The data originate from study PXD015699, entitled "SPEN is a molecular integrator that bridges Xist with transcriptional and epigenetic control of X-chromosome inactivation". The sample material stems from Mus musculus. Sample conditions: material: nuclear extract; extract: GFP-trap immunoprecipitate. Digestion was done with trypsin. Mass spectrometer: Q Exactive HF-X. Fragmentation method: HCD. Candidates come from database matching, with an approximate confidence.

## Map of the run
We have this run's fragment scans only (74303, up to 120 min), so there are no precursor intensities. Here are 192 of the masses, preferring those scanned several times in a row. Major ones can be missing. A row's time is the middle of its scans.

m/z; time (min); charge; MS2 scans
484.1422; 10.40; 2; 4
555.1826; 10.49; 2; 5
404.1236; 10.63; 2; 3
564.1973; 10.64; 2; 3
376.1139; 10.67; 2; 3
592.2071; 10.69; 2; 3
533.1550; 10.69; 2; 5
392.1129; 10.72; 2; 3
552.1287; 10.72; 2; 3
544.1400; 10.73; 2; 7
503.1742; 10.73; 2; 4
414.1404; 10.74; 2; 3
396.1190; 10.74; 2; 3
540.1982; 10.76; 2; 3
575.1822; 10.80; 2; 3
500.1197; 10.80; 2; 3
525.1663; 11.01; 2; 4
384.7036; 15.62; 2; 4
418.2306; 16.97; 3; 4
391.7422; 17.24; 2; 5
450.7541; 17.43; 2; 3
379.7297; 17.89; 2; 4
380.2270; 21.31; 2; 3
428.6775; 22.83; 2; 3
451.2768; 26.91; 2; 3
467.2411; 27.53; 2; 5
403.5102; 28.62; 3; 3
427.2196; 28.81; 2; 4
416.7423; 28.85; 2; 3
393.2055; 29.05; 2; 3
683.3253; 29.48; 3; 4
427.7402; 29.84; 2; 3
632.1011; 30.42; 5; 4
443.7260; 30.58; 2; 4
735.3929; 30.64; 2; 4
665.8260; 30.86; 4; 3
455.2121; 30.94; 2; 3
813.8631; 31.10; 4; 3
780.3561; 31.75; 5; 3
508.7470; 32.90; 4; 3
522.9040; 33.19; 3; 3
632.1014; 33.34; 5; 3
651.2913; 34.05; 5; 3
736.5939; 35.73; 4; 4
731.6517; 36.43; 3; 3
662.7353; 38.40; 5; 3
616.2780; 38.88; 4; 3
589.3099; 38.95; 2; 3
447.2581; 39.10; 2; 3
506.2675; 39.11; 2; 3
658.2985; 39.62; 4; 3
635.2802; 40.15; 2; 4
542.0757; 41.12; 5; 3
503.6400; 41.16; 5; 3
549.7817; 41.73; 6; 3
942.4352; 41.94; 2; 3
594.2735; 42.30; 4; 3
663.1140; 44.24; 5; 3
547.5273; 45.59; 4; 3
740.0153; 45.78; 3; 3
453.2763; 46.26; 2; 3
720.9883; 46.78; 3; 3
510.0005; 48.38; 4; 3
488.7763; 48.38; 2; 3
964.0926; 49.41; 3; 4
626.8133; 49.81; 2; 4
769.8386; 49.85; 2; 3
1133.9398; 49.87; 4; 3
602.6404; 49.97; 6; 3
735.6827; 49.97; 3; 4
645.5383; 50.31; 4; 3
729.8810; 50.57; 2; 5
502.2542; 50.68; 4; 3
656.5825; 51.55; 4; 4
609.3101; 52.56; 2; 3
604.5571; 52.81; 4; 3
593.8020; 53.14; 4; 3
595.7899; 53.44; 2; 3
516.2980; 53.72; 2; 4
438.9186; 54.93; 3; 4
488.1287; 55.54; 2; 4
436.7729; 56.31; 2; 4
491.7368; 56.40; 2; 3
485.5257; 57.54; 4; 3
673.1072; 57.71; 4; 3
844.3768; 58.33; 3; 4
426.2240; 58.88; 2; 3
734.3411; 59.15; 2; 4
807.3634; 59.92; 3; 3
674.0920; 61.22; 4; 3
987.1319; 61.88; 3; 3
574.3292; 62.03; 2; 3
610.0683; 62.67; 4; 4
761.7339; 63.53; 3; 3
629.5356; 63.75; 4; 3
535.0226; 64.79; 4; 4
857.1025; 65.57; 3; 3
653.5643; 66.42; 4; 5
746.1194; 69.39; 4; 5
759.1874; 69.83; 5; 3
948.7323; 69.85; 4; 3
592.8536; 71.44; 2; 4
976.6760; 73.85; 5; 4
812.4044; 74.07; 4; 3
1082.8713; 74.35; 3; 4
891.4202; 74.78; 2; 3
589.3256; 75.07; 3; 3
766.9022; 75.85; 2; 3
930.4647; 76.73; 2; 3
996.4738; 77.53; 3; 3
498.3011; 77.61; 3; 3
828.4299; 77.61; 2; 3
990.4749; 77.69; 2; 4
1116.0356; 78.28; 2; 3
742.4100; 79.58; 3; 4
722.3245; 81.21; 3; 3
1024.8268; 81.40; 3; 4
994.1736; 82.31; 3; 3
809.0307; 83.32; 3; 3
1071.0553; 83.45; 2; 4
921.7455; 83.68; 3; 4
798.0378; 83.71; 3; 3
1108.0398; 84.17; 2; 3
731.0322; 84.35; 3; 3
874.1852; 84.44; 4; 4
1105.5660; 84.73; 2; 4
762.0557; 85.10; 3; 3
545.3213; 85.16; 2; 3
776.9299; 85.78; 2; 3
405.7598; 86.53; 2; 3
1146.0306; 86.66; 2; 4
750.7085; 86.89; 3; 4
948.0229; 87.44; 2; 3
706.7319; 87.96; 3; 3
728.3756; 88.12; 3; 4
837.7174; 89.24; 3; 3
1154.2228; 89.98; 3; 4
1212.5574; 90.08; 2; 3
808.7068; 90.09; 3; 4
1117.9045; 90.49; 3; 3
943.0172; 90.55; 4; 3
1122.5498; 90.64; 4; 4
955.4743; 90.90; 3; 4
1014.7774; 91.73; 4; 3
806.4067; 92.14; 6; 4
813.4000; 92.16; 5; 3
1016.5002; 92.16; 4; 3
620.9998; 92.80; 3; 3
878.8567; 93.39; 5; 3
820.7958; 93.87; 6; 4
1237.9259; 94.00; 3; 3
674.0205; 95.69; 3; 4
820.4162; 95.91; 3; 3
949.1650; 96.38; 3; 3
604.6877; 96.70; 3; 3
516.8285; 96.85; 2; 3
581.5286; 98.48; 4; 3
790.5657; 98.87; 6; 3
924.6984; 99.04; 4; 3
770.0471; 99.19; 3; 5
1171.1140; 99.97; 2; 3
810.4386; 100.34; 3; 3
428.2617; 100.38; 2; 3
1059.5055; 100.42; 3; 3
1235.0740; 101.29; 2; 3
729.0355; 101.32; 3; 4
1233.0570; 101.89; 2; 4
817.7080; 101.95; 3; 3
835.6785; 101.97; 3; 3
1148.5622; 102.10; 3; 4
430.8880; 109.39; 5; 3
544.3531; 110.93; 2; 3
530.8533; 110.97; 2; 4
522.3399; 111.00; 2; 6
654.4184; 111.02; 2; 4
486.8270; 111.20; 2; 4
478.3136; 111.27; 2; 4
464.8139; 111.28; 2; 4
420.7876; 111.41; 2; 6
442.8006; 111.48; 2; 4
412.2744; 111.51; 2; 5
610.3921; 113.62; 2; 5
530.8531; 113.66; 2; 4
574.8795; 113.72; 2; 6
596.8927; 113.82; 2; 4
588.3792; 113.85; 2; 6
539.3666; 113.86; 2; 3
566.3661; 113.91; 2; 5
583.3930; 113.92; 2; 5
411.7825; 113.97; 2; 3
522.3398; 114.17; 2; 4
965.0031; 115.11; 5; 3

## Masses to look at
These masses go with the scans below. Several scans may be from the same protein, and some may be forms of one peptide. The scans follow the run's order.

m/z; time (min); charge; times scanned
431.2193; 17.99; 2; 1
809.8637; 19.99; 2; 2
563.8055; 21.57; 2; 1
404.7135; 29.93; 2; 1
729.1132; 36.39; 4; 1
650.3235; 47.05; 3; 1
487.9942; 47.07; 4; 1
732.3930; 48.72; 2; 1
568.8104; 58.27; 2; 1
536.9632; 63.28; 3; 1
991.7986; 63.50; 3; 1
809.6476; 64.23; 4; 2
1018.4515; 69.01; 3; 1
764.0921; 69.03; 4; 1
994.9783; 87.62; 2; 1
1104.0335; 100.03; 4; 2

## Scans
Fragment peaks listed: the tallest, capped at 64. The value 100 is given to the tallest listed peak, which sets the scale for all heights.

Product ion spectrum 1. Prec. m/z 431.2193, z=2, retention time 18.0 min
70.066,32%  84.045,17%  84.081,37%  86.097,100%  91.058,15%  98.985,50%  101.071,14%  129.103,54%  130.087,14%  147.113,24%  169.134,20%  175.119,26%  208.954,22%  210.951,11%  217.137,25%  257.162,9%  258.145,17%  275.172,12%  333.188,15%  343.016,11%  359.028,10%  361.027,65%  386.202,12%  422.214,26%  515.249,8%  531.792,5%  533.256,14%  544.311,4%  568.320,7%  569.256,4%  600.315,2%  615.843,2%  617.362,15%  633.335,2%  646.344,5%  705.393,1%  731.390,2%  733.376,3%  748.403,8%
Possible identities:
  QSLEEQK (prob. 0.90)
Explained peaks:
70.066,32%(?)  84.045,17%(immonium E-H2O)  84.081,37%(immonium K-NH3)  86.097,100%(immonium L/I)  91.058,15%(?)  98.985,50%(?)  101.071,14%(a1)  129.103,54%(y1-H2O)  130.087,14%(y1-NH3)  147.113,24%(y1)  169.134,20%(?)  175.119,26%(?)  208.954,22%(?)  210.951,11%(?)  217.137,25%(?)  257.162,9%(y2-H2O)  258.145,17%(y2-NH3)  275.172,12%(y2)  333.188,15%(?)  343.016,11%(?)  359.028,10%(?)  361.027,65%(?)  386.202,12%(y3-H2O)  422.214,26%(prec-H2O^2)  515.249,8%(y4-H2O)  531.792,5%(?)  533.256,14%(y4)  544.311,4%(?)  568.320,7%(?)  569.256,4%(b5-H2O)  600.315,2%(?)  615.843,2%(?)  617.362,15%(?)  633.335,2%(?)  646.344,5%(y5)  705.393,1%(?)  731.390,2%(?)  733.376,3%(y6)  748.403,8%(?)

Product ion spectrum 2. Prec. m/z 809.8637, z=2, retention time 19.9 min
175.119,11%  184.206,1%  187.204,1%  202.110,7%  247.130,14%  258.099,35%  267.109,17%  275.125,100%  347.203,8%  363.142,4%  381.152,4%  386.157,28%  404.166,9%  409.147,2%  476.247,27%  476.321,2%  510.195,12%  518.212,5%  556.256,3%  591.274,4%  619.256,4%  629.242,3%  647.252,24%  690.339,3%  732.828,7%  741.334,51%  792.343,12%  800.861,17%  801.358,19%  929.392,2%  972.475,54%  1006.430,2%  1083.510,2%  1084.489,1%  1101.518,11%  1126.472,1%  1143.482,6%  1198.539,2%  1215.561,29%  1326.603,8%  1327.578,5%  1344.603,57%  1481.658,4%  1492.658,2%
Possible identities:
  HHENEPANVDEATR (prob. 0.99)
From: Ribosomal biogenesis factor (Rbis, Q0VG62)
Explained peaks:
175.119,11%(y1)  184.206,1%(?)  187.204,1%(?)  202.110,7%(?)  247.130,14%(a2)  258.099,35%(?)  267.109,17%(internal-HE)  275.125,100%(b2)  347.203,8%(y3)  363.142,4%(internal-HEN-H2O)  381.152,4%(internal-HEN)  386.157,28%(b3-H2O)  404.166,9%(b3)  409.147,2%(?)  476.247,27%(y4)  476.321,2%(?)  510.195,12%(internal-HENE)  518.212,5%(b4)  556.256,3%(?)  591.274,4%(y5)  619.256,4%(a5)  629.242,3%(b5-H2O)  647.252,24%(b5)  690.339,3%(y6)  732.828,7%(y13-NH3^2)  741.334,51%(y13^2)  792.343,12%(?)  800.861,17%(prec-H2O^2)  801.358,19%(prec-NH3^2)  929.392,2%(b8)  972.475,54%(y9)  1006.430,2%(?)  1083.510,2%(y10-H2O)  1084.489,1%(y10-NH3)  1101.518,11%(y10)  1126.472,1%(?)  1143.482,6%(b10)  1198.539,2%(y11-NH3)  1215.561,29%(y11)  1326.603,8%(y12-H2O)  1327.578,5%(y12-NH3)  1344.603,57%(y12)  1481.658,4%(y13)  1492.658,2%(?)

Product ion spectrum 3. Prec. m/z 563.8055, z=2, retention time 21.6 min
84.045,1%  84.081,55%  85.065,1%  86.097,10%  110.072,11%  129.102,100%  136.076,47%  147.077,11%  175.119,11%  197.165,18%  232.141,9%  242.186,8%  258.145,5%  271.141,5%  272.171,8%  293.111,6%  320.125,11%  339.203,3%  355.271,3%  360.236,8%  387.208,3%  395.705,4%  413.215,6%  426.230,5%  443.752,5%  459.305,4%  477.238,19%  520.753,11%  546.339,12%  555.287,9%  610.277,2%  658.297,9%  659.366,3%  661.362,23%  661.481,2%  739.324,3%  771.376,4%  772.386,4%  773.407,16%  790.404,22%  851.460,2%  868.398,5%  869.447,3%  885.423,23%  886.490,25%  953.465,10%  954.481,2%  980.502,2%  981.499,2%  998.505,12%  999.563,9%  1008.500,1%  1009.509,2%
Possible identities:
  KINIMNHEK (prob. 0.99)
From: Ribosomal biogenesis factor (Rbis, Q0VG62)
Explained peaks:
84.045,1%(immonium E-H2O)  84.081,55%(immonium K-NH3)  85.065,1%(?)  86.097,10%(immonium L/I)  110.072,11%(immonium H)  129.102,100%(y1-H2O)  136.076,47%(?)  147.077,11%(?)  175.119,11%(?)  197.165,18%(?)  232.141,9%(?)  242.186,8%(b2)  258.145,5%(y2-H2O)  271.141,5%(?)  272.171,8%(?)  293.111,6%(?)  320.125,11%(?)  339.203,3%(b3-NH3)  355.271,3%(?)  360.236,8%(?)  387.208,3%(?)  395.705,4%(?)  413.215,6%(y3)  426.230,5%(b7^2)  443.752,5%(?)  459.305,4%(?)  477.238,19%(?)  520.753,11%(?)  546.339,12%(?)  555.287,9%(prec-NH3^2)  610.277,2%(?)  658.297,9%(y5)  659.366,3%(?)  661.362,23%(?)  661.481,2%(?)  739.324,3%(?)  771.376,4%(y6)  772.386,4%(?)  773.407,16%(?)  790.404,22%(?)  851.460,2%(b7)  868.398,5%(y7-NH3)  869.447,3%(?)  885.423,23%(y7)  886.490,25%(?)  953.465,10%(?)  954.481,2%(?)  980.502,2%(b8)  981.499,2%(y8-NH3)  998.505,12%(y8)  999.563,9%(?)  1008.500,1%(?)  1009.509,2%(?)
Likely co-fragmented peptide: KIINQMKPR (2+, m/z 564.34): 175.119 is y1; 272.171 is y2; 355.271 is b3; 659.366 is y5; 773.407 is y6; 886.490 is y7

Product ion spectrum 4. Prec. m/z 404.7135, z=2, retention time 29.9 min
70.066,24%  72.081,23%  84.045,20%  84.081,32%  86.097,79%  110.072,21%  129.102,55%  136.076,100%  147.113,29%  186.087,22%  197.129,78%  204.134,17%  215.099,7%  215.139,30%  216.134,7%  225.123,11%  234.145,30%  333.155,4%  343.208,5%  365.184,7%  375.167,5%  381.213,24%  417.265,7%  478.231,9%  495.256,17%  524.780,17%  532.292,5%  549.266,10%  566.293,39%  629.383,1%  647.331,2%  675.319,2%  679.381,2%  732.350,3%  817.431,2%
Possible identities:
  ELANFSK (prob. 0.99)
From: Ribosomal biogenesis factor (Rbis, Q0VG62)
Explained peaks:
70.066,24%(?)  72.081,23%(?)  84.045,20%(immonium E-H2O)  84.081,32%(immonium K-NH3)  86.097,79%(immonium L/I)  110.072,21%(?)  129.102,55%(y1-H2O)  136.076,100%(?)  147.113,29%(y1)  186.087,22%(?)  197.129,78%(?)  204.134,17%(?)  215.099,7%(?)  215.139,30%(a2)  216.134,7%(y2-H2O)  225.123,11%(b2-H2O)  234.145,30%(y2)  333.155,4%(internal-ANF)  343.208,5%(?)  365.184,7%(?)  375.167,5%(?)  381.213,24%(y3)  417.265,7%(?)  478.231,9%(y4-NH3)  495.256,17%(y4)  524.780,17%(?)  532.292,5%(?)  549.266,10%(y5-NH3)  566.293,39%(y5)  629.383,1%(?)  647.331,2%(?)  675.319,2%(?)  679.381,2%(y6)  732.350,3%(?)  817.431,2%(?)

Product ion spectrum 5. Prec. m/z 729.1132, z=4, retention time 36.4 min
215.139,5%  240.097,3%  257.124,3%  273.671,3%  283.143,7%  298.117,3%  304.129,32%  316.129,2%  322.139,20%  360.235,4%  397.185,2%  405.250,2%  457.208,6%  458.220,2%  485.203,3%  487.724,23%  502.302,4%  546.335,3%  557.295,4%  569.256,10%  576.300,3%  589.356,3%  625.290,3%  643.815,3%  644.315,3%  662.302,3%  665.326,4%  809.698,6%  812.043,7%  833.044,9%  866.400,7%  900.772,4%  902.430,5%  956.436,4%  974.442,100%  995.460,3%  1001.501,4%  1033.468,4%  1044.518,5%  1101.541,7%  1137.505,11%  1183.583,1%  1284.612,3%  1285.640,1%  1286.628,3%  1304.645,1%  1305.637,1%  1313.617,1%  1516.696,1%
Possible identities:
  LTVENSPKQETGITEGQGPVGEEEEKK (prob. 0.90)
From: Density-regulated protein (Denr, Q9CQJ6)
Explained peaks:
215.139,5%(b2)  240.097,3%(?)  257.124,3%(?)  273.671,3%(?)  283.143,7%(?)  298.117,3%(?)  304.129,32%(?)  316.129,2%(?)  322.139,20%(?)  360.235,4%(?)  397.185,2%(?)  405.250,2%(?)  457.208,6%(?)  458.220,2%(?)  485.203,3%(?)  487.724,23%(?)  502.302,4%(?)  546.335,3%(?)  557.295,4%(b5)  569.256,10%(?)  576.300,3%(?)  589.356,3%(?)  625.290,3%(?)  643.815,3%(y12^2)  644.315,3%(b6)  662.302,3%(?)  665.326,4%(?)  809.698,6%(?)  812.043,7%(?)  833.044,9%(?)  866.400,7%(?)  900.772,4%(?)  902.430,5%(?)  956.436,4%(?)  974.442,100%(?)  995.460,3%(?)  1001.501,4%(?)  1033.468,4%(?)  1044.518,5%(y9)  1101.541,7%(y10)  1137.505,11%(?)  1183.583,1%(?)  1284.612,3%(?)  1285.640,1%(?)  1286.628,3%(y12)  1304.645,1%(?)  1305.637,1%(?)  1313.617,1%(?)  1516.696,1%(y14)
Likely co-fragmented peptide: SSFYPEGDQETAK (2+, m/z 729.82): 322.139 is b3; 485.203 is b4; 576.300 is y5; 974.442 is y9; 1137.505 is y10

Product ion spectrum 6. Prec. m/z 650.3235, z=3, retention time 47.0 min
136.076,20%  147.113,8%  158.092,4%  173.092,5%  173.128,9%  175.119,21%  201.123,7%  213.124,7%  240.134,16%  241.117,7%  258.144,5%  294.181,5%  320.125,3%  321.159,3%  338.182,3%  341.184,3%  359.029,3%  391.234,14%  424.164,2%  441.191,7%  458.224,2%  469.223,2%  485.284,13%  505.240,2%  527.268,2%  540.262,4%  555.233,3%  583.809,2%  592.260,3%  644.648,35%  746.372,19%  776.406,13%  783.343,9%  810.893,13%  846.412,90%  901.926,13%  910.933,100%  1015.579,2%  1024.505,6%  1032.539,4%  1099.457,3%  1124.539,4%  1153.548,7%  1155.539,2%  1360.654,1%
Possible identities:
  KEAENPREVLDQVCYR (prob. 0.99)
From: Splicing factor 3A subunit 1 (Sf3a1, Q8K4Z5)
Explained peaks:
136.076,20%(immonium Y)  147.113,8%(?)  158.092,4%(y1-NH3)  173.092,5%(?)  173.128,9%(?)  175.119,21%(y1)  201.123,7%(?)  213.124,7%(?)  240.134,16%(b2-H2O)  241.117,7%(b2-NH3)  258.144,5%(b2)  294.181,5%(?)  320.125,3%(?)  321.159,3%(y2-NH3)  338.182,3%(y2)  341.184,3%(?)  359.029,3%(?)  391.234,14%(?)  424.164,2%(y3-NH3)  441.191,7%(y3)  458.224,2%(b4)  469.223,2%(b8-NH3^2)  485.284,13%(?)  505.240,2%(?)  527.268,2%(b9^2)  540.262,4%(y4)  555.233,3%(?)  583.809,2%(b10^2)  592.260,3%(?)  644.648,35%(prec-NH3^3)  746.372,19%(y12^2)  776.406,13%(?)  783.343,9%(y6)  810.893,13%(y13^2)  846.412,90%(y14^2)  901.926,13%(y15-H2O^2)  910.933,100%(y15^2)  1015.579,2%(?)  1024.505,6%(?)  1032.539,4%(?)  1099.457,3%(?)  1124.539,4%(y9)  1153.548,7%(?)  1155.539,2%(?)  1360.654,1%(?)

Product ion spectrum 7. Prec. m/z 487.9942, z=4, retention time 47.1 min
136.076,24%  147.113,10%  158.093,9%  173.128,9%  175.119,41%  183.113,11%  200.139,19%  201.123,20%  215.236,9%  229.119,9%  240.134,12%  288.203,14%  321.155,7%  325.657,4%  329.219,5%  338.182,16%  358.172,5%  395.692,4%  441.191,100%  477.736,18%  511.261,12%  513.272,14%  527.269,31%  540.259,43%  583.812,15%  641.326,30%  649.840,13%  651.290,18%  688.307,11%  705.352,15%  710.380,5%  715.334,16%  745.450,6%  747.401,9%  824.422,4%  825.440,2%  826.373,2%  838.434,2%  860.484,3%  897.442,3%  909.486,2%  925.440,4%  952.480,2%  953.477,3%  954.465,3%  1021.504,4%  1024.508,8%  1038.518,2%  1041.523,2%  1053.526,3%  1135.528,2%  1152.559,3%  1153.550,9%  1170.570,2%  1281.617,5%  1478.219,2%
Same neutral mass as scan 6, at another charge and at about the same time. Shared peaks include that scan's b9^2, b10^2, y1, y2, y3 and y4.
Possible identities:
  KEAENPREVLDQVCYR (prob. 0.99)
From: Splicing factor 3A subunit 1 (Sf3a1, Q8K4Z5)
Explained peaks:
136.076,24%(immonium Y)  147.113,10%(?)  158.093,9%(y1-NH3)  173.128,9%(?)  175.119,41%(y1)  183.113,11%(?)  200.139,19%(?)  201.123,20%(internal-EV-CO)  215.236,9%(?)  229.119,9%(internal-EV)  240.134,12%(b2-H2O)  288.203,14%(?)  321.155,7%(y2-NH3)  325.657,4%(?)  329.219,5%(?)  338.182,16%(y2)  358.172,5%(?)  395.692,4%(?)  441.191,100%(y3)  477.736,18%(b8^2)  511.261,12%(?)  513.272,14%(?)  527.269,31%(b9^2)  540.259,43%(y4)  583.812,15%(b10^2)  641.326,30%(b11^2)  649.840,13%(?)  651.290,18%(y5-NH3)  688.307,11%(?)  705.352,15%(b12^2)  710.380,5%(internal-PREVLD)  715.334,16%(?)  745.450,6%(?)  747.401,9%(?)  824.422,4%(?)  825.440,2%(?)  826.373,2%(?)  838.434,2%(?)  860.484,3%(?)  897.442,3%(?)  909.486,2%(?)  925.440,4%(?)  952.480,2%(?)  953.477,3%(?)  954.465,3%(b8)  1021.504,4%(?)  1024.508,8%(?)  1038.518,2%(?)  1041.523,2%(?)  1053.526,3%(b9)  1135.528,2%(?)  1152.559,3%(?)  1153.550,9%(?)  1170.570,2%(?)  1281.617,5%(?)  1478.219,2%(?)

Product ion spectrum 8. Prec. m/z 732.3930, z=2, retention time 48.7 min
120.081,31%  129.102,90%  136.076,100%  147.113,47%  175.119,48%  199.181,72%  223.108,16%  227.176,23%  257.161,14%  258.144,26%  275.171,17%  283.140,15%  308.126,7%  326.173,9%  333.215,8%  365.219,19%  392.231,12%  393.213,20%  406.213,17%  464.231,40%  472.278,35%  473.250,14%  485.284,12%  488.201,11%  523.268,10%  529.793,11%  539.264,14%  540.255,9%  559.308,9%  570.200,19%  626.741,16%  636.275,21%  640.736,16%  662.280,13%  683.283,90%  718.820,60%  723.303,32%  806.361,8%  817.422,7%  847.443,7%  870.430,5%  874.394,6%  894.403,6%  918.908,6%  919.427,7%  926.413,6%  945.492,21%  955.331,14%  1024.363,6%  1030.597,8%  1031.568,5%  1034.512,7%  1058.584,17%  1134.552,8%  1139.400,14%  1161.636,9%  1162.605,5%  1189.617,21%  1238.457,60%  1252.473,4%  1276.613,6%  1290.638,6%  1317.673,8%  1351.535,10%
Possible identities:
  NGRQFLTQLMQK (prob. 0.90)
From: Splicing factor 3A subunit 1 (Sf3a1, Q8K4Z5)
Explained peaks:
120.081,31%(immonium F)  129.102,90%(y1-H2O)  136.076,100%(?)  147.113,47%(y1)  175.119,48%(?)  199.181,72%(?)  223.108,16%(?)  227.176,23%(?)  257.161,14%(y2-H2O)  258.144,26%(y2-NH3)  275.171,17%(y2)  283.140,15%(?)  308.126,7%(?)  326.173,9%(?)  333.215,8%(?)  365.219,19%(?)  392.231,12%(?)  393.213,20%(?)  406.213,17%(y3)  464.231,40%(?)  472.278,35%(?)  473.250,14%(b8^2)  485.284,12%(?)  488.201,11%(?)  523.268,10%(?)  529.793,11%(b9^2)  539.264,14%(?)  540.255,9%(?)  559.308,9%(?)  570.200,19%(?)  626.741,16%(?)  636.275,21%(?)  640.736,16%(?)  662.280,13%(?)  683.283,90%(?)  718.820,60%(?)  723.303,32%(?)  806.361,8%(?)  817.422,7%(?)  847.443,7%(?)  870.430,5%(?)  874.394,6%(?)  894.403,6%(?)  918.908,6%(?)  919.427,7%(?)  926.413,6%(?)  945.492,21%(b8)  955.331,14%(?)  1024.363,6%(?)  1030.597,8%(?)  1031.568,5%(?)  1034.512,7%(?)  1058.584,17%(b9)  1134.552,8%(?)  1139.400,14%(?)  1161.636,9%(?)  1162.605,5%(?)  1189.617,21%(b10)  1238.457,60%(?)  1252.473,4%(?)  1276.613,6%(?)  1290.638,6%(?)  1317.673,8%(b11)  1351.535,10%(?)

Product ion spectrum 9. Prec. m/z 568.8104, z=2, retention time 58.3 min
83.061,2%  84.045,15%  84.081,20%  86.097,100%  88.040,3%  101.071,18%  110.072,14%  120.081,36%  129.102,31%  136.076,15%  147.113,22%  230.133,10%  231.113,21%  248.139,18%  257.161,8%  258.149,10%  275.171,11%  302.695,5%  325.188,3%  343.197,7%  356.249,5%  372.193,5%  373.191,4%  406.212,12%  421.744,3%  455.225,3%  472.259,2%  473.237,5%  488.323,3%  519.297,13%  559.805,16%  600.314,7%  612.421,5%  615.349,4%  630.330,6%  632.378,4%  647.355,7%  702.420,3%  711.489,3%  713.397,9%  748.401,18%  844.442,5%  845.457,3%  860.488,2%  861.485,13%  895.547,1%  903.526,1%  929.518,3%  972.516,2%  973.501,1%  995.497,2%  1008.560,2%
Against scan 8, this peptide measures about 327.17 Da lighter. The peaks in common include that scan's y1, y2 and y3.
Possible identities:
  QFLTQLMQK (prob. 0.99)
From: Splicing factor 3A subunit 1 (Sf3a1, Q8K4Z5)
Explained peaks:
83.061,2%(?)  84.045,15%(immonium Q-NH3)  84.081,20%(immonium K-NH3)  86.097,100%(immonium L/I)  88.040,3%(?)  101.071,18%(a1)  110.072,14%(?)  120.081,36%(immonium F)  129.102,31%(y1-H2O)  136.076,15%(?)  147.113,22%(y1)  230.133,10%(?)  231.113,21%(?)  248.139,18%(a2)  257.161,8%(y2-H2O)  258.149,10%(?)  275.171,11%(y2)  302.695,5%(?)  325.188,3%(internal-LTQ-H2O)  343.197,7%(internal-LTQ)  356.249,5%(?)  372.193,5%(b3-NH3)  373.191,4%(internal-QLM)  406.212,12%(y3)  421.744,3%(?)  455.225,3%(?)  472.259,2%(b4-H2O)  473.237,5%(b4-NH3)  488.323,3%(?)  519.297,13%(y4)  559.805,16%(prec-H2O^2)  600.314,7%(b5-H2O)  612.421,5%(?)  615.349,4%(?)  630.330,6%(y5-NH3)  632.378,4%(?)  647.355,7%(y5)  702.420,3%(?)  711.489,3%(?)  713.397,9%(b6-H2O)  748.401,18%(y6)  844.442,5%(b7-H2O)  845.457,3%(?)  860.488,2%(?)  861.485,13%(y7)  895.547,1%(?)  903.526,1%(?)  929.518,3%(?)  972.516,2%(?)  973.501,1%(?)  995.497,2%(?)  1008.560,2%(y8)

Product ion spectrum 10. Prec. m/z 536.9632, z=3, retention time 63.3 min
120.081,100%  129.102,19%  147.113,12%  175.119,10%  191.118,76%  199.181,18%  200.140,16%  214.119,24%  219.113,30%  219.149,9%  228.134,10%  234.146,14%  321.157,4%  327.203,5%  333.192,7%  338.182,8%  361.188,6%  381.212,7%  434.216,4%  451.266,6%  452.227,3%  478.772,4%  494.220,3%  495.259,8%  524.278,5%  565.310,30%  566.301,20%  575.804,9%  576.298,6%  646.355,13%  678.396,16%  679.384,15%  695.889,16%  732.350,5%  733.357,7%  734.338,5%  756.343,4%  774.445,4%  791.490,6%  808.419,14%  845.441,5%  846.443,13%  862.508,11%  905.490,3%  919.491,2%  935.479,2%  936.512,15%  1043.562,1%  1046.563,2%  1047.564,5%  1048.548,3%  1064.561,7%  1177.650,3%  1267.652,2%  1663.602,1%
Against scan 4, this peptide measures about 800.46 Da heavier. Recurring here: that scan's y1, y2, y3, y4, y5 and y6.
Possible identities:
  AFVNIQKELANFSK (prob. 0.99)
From: Ribosomal biogenesis factor (Rbis, Q0VG62)
Explained peaks:
120.081,100%(immonium F)  129.102,19%(y1-H2O)  147.113,12%(y1)  175.119,10%(?)  191.118,76%(a2)  199.181,18%(?)  200.140,16%(internal-NI-CO)  214.119,24%(internal-VN)  219.113,30%(b2)  219.149,9%(?)  228.134,10%(internal-NI)  234.146,14%(y2)  321.157,4%(?)  327.203,5%(internal-VNI)  333.192,7%(?)  338.182,8%(?)  361.188,6%(internal-FVN)  381.212,7%(y3)  434.216,4%(?)  451.266,6%(?)  452.227,3%(?)  478.772,4%(?)  494.220,3%(?)  495.259,8%(y4)  524.278,5%(y9-NH3^2)  565.310,30%(?)  566.301,20%(y5)  575.804,9%(?)  576.298,6%(?)  646.355,13%(y11^2)  678.396,16%(?)  679.384,15%(y6)  695.889,16%(y12^2)  732.350,5%(?)  733.357,7%(?)  734.338,5%(?)  756.343,4%(?)  774.445,4%(?)  791.490,6%(?)  808.419,14%(y7)  845.441,5%(?)  846.443,13%(?)  862.508,11%(?)  905.490,3%(?)  919.491,2%(y8-NH3)  935.479,2%(?)  936.512,15%(y8)  1043.562,1%(?)  1046.563,2%(y9-H2O)  1047.564,5%(y9-NH3)  1048.548,3%(?)  1064.561,7%(y9)  1177.650,3%(y10)  1267.652,2%(?)  1663.602,1%(?)

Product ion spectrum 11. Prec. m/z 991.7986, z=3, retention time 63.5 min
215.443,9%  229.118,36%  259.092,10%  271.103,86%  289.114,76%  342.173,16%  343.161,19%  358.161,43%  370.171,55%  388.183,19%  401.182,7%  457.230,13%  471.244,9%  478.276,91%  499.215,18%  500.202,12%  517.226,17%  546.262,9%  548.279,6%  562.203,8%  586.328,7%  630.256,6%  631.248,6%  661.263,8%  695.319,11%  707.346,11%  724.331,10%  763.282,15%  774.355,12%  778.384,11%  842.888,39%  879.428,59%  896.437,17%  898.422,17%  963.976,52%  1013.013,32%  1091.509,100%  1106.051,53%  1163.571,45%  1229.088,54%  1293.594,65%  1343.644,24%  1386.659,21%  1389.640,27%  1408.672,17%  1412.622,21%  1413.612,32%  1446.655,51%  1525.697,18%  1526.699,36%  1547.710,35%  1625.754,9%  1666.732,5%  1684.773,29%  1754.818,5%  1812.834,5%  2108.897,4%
Possible identities:
  SNSVEMDWVLKHTGPNSPDTANDGFVR (prob. 0.99)
From: Heterogeneous nuclear ribonucleoprotein H2 (Hnrnph2, P70333)
Explained peaks:
215.443,9%(?)  229.118,36%(internal-VE)  259.092,10%(?)  271.103,86%(b3-H2O)  289.114,76%(b3)  342.173,16%(?)  343.161,19%(?)  358.161,43%(?)  370.171,55%(b4-H2O)  388.183,19%(b4)  401.182,7%(internal-DWV)  457.230,13%(?)  471.244,9%(?)  478.276,91%(y4)  499.215,18%(b5-H2O)  500.202,12%(b5-NH3)  517.226,17%(b5)  546.262,9%(y10^2)  548.279,6%(?)  562.203,8%(?)  586.328,7%(?)  630.256,6%(b6-H2O)  631.248,6%(b6-NH3)  661.263,8%(?)  695.319,11%(y13^2)  707.346,11%(y6)  724.331,10%(?)  763.282,15%(b7)  774.355,12%(y15^2)  778.384,11%(y7)  842.888,39%(y16^2)  879.428,59%(y8)  896.437,17%(?)  898.422,17%(b16^2)  963.976,52%(?)  1013.013,32%(y19^2)  1091.509,100%(y10)  1106.051,53%(y20^2)  1163.571,45%(y21^2)  1229.088,54%(y22^2)  1293.594,65%(y23^2)  1343.644,24%(?)  1386.659,21%(y25^2)  1389.640,27%(y13)  1408.672,17%(b12-H2O)  1412.622,21%(?)  1413.612,32%(?)  1446.655,51%(y14)  1525.697,18%(?)  1526.699,36%(?)  1547.710,35%(y15)  1625.754,9%(?)  1666.732,5%(y16-H2O)  1684.773,29%(y16)  1754.818,5%(?)  1812.834,5%(y17)  2108.897,4%(?)

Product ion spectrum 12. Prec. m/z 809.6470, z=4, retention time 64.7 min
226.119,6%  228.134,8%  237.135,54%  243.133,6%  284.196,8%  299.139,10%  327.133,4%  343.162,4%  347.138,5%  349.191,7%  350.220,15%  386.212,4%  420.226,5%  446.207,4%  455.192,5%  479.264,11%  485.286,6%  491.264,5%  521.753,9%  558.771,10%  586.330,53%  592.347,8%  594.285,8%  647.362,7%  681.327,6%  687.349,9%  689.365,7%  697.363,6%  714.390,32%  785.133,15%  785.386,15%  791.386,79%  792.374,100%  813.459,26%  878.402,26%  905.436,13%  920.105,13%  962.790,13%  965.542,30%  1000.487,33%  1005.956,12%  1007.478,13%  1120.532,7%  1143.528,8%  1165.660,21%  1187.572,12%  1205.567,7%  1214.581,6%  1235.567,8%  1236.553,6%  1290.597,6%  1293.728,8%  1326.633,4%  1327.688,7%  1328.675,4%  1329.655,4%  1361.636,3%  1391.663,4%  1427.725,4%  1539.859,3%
Possible identities:
  VHIEIGPDGRVTGEADVEFATHEDAVAAMAK (prob. 0.90)
From: Heterogeneous nuclear ribonucleoprotein H2 (Hnrnph2, P70333)
Explained peaks:
226.119,6%(?)  228.134,8%(?)  237.135,54%(b2)  243.133,6%(?)  284.196,8%(?)  299.139,10%(?)  327.133,4%(?)  343.162,4%(?)  347.138,5%(?)  349.191,7%(y3)  350.220,15%(b3)  386.212,4%(?)  420.226,5%(y4)  446.207,4%(?)  455.192,5%(?)  479.264,11%(b4)  485.286,6%(?)  491.264,5%(y5)  521.753,9%(y10^2)  558.771,10%(?)  586.330,53%(?)  592.347,8%(b5)  594.285,8%(?)  647.362,7%(?)  681.327,6%(y13^2)  687.349,9%(?)  689.365,7%(?)  697.363,6%(?)  714.390,32%(?)  785.133,15%(?)  785.386,15%(?)  791.386,79%(?)  792.374,100%(y23^3)  813.459,26%(?)  878.402,26%(?)  905.436,13%(y9)  920.105,13%(?)  962.790,13%(y28^3)  965.542,30%(?)  1000.487,33%(y29^3)  1005.956,12%(?)  1007.478,13%(?)  1120.532,7%(?)  1143.528,8%(y11)  1165.660,21%(?)  1187.572,12%(?)  1205.567,7%(?)  1214.581,6%(y12)  1235.567,8%(?)  1236.553,6%(?)  1290.597,6%(?)  1293.728,8%(?)  1326.633,4%(?)  1327.688,7%(?)  1328.675,4%(?)  1329.655,4%(?)  1361.636,3%(y13)  1391.663,4%(?)  1427.725,4%(?)  1539.859,3%(?)

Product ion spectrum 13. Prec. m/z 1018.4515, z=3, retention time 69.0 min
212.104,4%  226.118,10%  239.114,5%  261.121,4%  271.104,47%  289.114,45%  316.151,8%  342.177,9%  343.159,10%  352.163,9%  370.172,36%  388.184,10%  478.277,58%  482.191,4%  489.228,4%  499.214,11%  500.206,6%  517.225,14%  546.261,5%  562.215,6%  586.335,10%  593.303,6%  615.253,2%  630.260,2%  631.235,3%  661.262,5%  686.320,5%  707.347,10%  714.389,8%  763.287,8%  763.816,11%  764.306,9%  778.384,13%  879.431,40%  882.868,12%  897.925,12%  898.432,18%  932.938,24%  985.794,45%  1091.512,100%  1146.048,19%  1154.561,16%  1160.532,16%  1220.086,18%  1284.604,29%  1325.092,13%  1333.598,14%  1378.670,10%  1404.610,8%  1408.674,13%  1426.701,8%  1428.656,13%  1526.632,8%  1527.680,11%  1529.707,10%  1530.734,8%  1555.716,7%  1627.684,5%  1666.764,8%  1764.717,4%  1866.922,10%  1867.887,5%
Against scan 11, this peptide measures about 79.96 Da heavier. The peaks in common include scan 11's b7, b16^2, y4, y6, y7, y8, y10 and y10^2. Shifted by that mass, divided by the ion's charge: scan 11's y14 to 1526.632, y15 to 1627.684, y16 to 1764.717, y16^2 to 882.868, y20^2 to 1146.048.
Possible identities:
  SNSVEMDWVLKHTGPNS[+79.9663]PDTANDGFVR (prob. 0.99)
From: Heterogeneous nuclear ribonucleoprotein H2 (Hnrnph2, P70333)
Explained peaks:
212.104,4%(internal-PN)  226.118,10%(?)  239.114,5%(internal-HT)  261.121,4%(a3)  271.104,47%(b3-H2O)  289.114,45%(b3)  316.151,8%(internal-SVE)  342.177,9%(?)  343.159,10%(?)  352.163,9%(?)  370.172,36%(b4-H2O)  388.184,10%(b4)  478.277,58%(y4)  482.191,4%(?)  489.228,4%(y9-NH3^2)  499.214,11%(b5-H2O)  500.206,6%(b5-NH3)  517.225,14%(b5)  546.261,5%(y10^2)  562.215,6%(?)  586.335,10%(?)  593.303,6%(y5)  615.253,2%(?)  630.260,2%(b6-H2O)  631.235,3%(b6-NH3)  661.262,5%(?)  686.320,5%(y13-H3PO4^2)  707.347,10%(y6)  714.389,8%(?)  763.287,8%(b7)  763.816,11%(y14^2)  764.306,9%(?)  778.384,13%(y7)  879.431,40%(y8)  882.868,12%(y16^2)  897.925,12%(y17-H3PO4^2)  898.432,18%(b16^2)  932.938,24%(b17-H3PO4^2)  985.794,45%(prec-H3PO4^3)  1091.512,100%(y10)  1146.048,19%(y20^2)  1154.561,16%(y21-H3PO4^2)  1160.532,16%(y11-H3PO4)  1220.086,18%(y22-H3PO4^2)  1284.604,29%(y23-H3PO4^2)  1325.092,13%(y23-NH3^2)  1333.598,14%(y23^2)  1378.670,10%(?)  1404.610,8%(?)  1408.674,13%(b12-H2O)  1426.701,8%(b12)  1428.656,13%(y14-H3PO4)  1526.632,8%(y14)  1527.680,11%(?)  1529.707,10%(y15-H3PO4)  1530.734,8%(?)  1555.716,7%(?)  1627.684,5%(y15)  1666.764,8%(y16-H3PO4)  1764.717,4%(y16)  1866.922,10%(?)  1867.887,5%(?)

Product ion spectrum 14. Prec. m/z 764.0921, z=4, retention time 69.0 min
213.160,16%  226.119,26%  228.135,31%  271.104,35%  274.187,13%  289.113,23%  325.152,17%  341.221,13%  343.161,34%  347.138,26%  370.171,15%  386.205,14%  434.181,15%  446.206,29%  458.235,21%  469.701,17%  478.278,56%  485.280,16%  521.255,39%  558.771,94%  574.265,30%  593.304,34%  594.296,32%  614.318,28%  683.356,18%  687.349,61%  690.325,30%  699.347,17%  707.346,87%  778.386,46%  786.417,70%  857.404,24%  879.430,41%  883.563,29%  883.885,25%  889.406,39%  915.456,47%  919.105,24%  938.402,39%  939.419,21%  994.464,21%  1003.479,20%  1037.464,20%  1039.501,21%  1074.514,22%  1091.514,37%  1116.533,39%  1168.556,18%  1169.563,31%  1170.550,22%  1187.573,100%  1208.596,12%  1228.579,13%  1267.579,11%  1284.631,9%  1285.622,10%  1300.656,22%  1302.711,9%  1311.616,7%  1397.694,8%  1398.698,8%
Possible identities:
  SNSVEMDWVLKHTGPNS[+79.9663]PDTANDGFVR (prob. 0.35)
  S[+79.9663]NSVEMDWVLKHTGPNSPDTANDGFVR (prob. 0.20)
  SNS[+79.9663]VEMDWVLKHTGPNSPDTANDGFVR (prob. 0.15)
  SNSVEMDWVLKHT[+79.9663]GPNSPDTANDGFVR (prob. 0.10)
From: Heterogeneous nuclear ribonucleoprotein H2 (Hnrnph2, P70333)
Explained peaks, assuming the first:
213.160,16%(?)  226.119,26%(?)  228.135,31%(?)  271.104,35%(b3-H2O)  274.187,13%(y2)  289.113,23%(b3)  325.152,17%(?)  341.221,13%(?)  343.161,34%(?)  347.138,26%(?)  370.171,15%(b4-H2O)  386.205,14%(?)  434.181,15%(?)  446.206,29%(?)  458.235,21%(?)  469.701,17%(?)  478.278,56%(y4)  485.280,16%(?)  521.255,39%(?)  558.771,94%(?)  574.265,30%(?)  593.304,34%(y5)  594.296,32%(?)  614.318,28%(?)  683.356,18%(?)  687.349,61%(?)  690.325,30%(y6-NH3)  699.347,17%(?)  707.346,87%(y6)  778.386,46%(y7)  786.417,70%(?)  857.404,24%(?)  879.430,41%(y8)  883.563,29%(?)  883.885,25%(?)  889.406,39%(y23^3)  915.456,47%(?)  919.105,24%(?)  938.402,39%(y17-NH3^2)  939.419,21%(?)  994.464,21%(y9)  1003.479,20%(?)  1037.464,20%(?)  1039.501,21%(?)  1074.514,22%(?)  1091.514,37%(y10)  1116.533,39%(?)  1168.556,18%(?)  1169.563,31%(?)  1170.550,22%(?)  1187.573,100%(?)  1208.596,12%(?)  1228.579,13%(?)  1267.579,11%(?)  1284.631,9%(?)  1285.622,10%(?)  1300.656,22%(?)  1302.711,9%(?)  1311.616,7%(?)  1397.694,8%(?)  1398.698,8%(?)

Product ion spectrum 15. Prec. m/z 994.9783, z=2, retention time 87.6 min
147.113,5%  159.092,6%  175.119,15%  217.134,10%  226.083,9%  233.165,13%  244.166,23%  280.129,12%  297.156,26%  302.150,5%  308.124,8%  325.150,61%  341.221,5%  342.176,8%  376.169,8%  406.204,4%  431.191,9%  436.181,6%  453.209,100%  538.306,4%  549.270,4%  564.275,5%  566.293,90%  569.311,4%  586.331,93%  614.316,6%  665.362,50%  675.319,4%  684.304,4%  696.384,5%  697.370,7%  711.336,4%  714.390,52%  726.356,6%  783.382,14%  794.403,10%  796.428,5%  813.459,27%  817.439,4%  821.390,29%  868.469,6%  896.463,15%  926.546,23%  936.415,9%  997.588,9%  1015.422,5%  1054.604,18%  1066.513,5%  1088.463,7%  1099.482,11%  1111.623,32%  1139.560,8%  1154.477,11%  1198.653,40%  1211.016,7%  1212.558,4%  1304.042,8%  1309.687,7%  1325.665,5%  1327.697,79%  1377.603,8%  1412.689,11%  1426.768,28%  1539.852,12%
Possible identities:
  ASMSSLSSVDEVYEFIPK (prob. 0.90)
From: Forkhead box N2 (Foxn2, E9Q7L6)
Explained peaks:
147.113,5%(y1)  159.092,6%(?)  175.119,15%(?)  217.134,10%(?)  226.083,9%(?)  233.165,13%(?)  244.166,23%(y2)  280.129,12%(?)  297.156,26%(?)  302.150,5%(?)  308.124,8%(?)  325.150,61%(?)  341.221,5%(?)  342.176,8%(?)  376.169,8%(?)  406.204,4%(?)  431.191,9%(?)  436.181,6%(?)  453.209,100%(?)  538.306,4%(?)  549.270,4%(?)  564.275,5%(?)  566.293,90%(?)  569.311,4%(?)  586.331,93%(?)  614.316,6%(?)  665.362,50%(?)  675.319,4%(?)  684.304,4%(?)  696.384,5%(?)  697.370,7%(?)  711.336,4%(?)  714.390,52%(?)  726.356,6%(?)  783.382,14%(?)  794.403,10%(?)  796.428,5%(y6)  813.459,27%(?)  817.439,4%(?)  821.390,29%(?)  868.469,6%(?)  896.463,15%(?)  926.546,23%(?)  936.415,9%(?)  997.588,9%(?)  1015.422,5%(?)  1054.604,18%(?)  1066.513,5%(?)  1088.463,7%(?)  1099.482,11%(?)  1111.623,32%(?)  1139.560,8%(y9)  1154.477,11%(?)  1198.653,40%(?)  1211.016,7%(?)  1212.558,4%(?)  1304.042,8%(?)  1309.687,7%(?)  1325.665,5%(y11)  1327.697,79%(?)  1377.603,8%(?)  1412.689,11%(y12)  1426.768,28%(?)  1539.852,12%(?)

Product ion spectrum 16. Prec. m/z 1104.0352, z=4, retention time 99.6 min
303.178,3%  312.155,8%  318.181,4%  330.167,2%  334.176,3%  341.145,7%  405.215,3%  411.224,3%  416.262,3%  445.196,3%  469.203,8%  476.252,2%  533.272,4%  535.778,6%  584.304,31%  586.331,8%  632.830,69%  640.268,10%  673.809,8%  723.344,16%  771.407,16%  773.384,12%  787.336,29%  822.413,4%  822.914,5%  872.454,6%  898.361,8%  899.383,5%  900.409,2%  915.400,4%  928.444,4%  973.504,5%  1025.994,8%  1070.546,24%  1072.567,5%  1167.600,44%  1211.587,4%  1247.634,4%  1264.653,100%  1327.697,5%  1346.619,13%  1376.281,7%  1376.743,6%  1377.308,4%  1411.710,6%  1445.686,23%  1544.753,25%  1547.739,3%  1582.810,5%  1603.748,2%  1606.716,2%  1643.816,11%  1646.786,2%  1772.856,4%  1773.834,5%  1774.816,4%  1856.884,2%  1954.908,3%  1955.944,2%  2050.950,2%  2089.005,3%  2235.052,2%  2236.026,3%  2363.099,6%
Possible identities:
  VAYAQIDWHDFVVVETVDFQPNEQGNFPPPTTPEELGAR (prob. 0.99)
From: Splicing factor 3A subunit 1 (Sf3a1, Q8K4Z5)
Explained peaks:
303.178,3%(y3)  312.155,8%(internal-VET-H2O)  318.181,4%(?)  330.167,2%(internal-VET)  334.176,3%(b3)  341.145,7%(internal-PNE)  405.215,3%(b4)  411.224,3%(?)  416.262,3%(y4)  445.196,3%(internal-ETVD)  469.203,8%(internal-QPNE)  476.252,2%(internal-YAQI)  533.272,4%(b5)  535.778,6%(y10^2)  584.304,31%(y11^2)  586.331,8%(?)  632.830,69%(y12^2)  640.268,10%(internal-PNEQGN)  673.809,8%(b11^2)  723.344,16%(b12^2)  771.407,16%(y7)  773.384,12%(?)  787.336,29%(?)  822.413,4%(b14^2)  822.914,5%(b14^2 isotope)  872.454,6%(y8)  898.361,8%(?)  899.383,5%(?)  900.409,2%(?)  915.400,4%(?)  928.444,4%(b16-H2O^2)  973.504,5%(y9)  1025.994,8%(y19^2)  1070.546,24%(y10)  1072.567,5%(?)  1167.600,44%(y11)  1211.587,4%(?)  1247.634,4%(y12-NH3)  1264.653,100%(y12)  1327.697,5%(?)  1346.619,13%(b11)  1376.281,7%(?)  1376.743,6%(?)  1377.308,4%(?)  1411.710,6%(y13)  1445.686,23%(b12)  1544.753,25%(b13)  1547.739,3%(?)  1582.810,5%(?)  1603.748,2%(?)  1606.716,2%(?)  1643.816,11%(b14)  1646.786,2%(?)  1772.856,4%(b15)  1773.834,5%(?)  1774.816,4%(?)  1856.884,2%(b16-NH3)  1954.908,3%(?)  1955.944,2%(b17-NH3)  2050.950,2%(?)  2089.005,3%(?)  2235.052,2%(b19)  2236.026,3%(?)  2363.099,6%(?)

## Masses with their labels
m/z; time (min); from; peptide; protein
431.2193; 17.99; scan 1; QSLEEQK; -
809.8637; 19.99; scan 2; HHENEPANVDEATR; Rbis
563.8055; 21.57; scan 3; KINIMNHEK; Rbis
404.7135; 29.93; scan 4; ELANFSK; Rbis
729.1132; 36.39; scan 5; LTVENSPKQETGITEGQGPVGEEEEKK; Denr
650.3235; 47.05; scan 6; KEAENPREVLDQVCYR; Sf3a1
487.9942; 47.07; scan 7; KEAENPREVLDQVCYR; Sf3a1
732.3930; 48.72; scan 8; NGRQFLTQLMQK; Sf3a1
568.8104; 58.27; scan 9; QFLTQLMQK; Sf3a1
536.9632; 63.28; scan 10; AFVNIQKELANFSK; Rbis
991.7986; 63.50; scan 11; SNSVEMDWVLKHTGPNSPDTANDGFVR; Hnrnph2
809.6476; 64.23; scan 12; VHIEIGPDGRVTGEADVEFATHEDAVAAMAK; Hnrnph2
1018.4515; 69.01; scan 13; SNSVEMDWVLKHTGPNS[+79.9663]PDTANDGFVR; Hnrnph2
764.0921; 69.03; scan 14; SNSVEMDWVLKHTGPNS[+79.9663]PDTANDGFVR (site uncertain); Hnrnph2
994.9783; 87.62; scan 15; ASMSSLSSVDEVYEFIPK; Foxn2
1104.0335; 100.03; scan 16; VAYAQIDWHDFVVVETVDFQPNEQGNFPPPTTPEELGAR; Sf3a1

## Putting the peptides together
- Scans 2, 3, 4 and 10: 4 peptides of Ribosomal biogenesis factor (Rbis, Q0VG62). These scans cover residues 38-46, 53-66 and 79-92 of its 97 residues.
- Scans 6, 7, 8, 9 and 16: 4 peptides of Splicing factor 3A subunit 1 (Sf3a1, Q8K4Z5). These scans cover residues 177-188, 231-246 and 269-307 of its 791 residues.
- Scans 11, 12, 13 and 14: 2 peptides of Heterogeneous nuclear ribonucleoprotein H2 (Hnrnph2, P70333). These scans cover residues 88-114 and 317-347 of its 449 residues.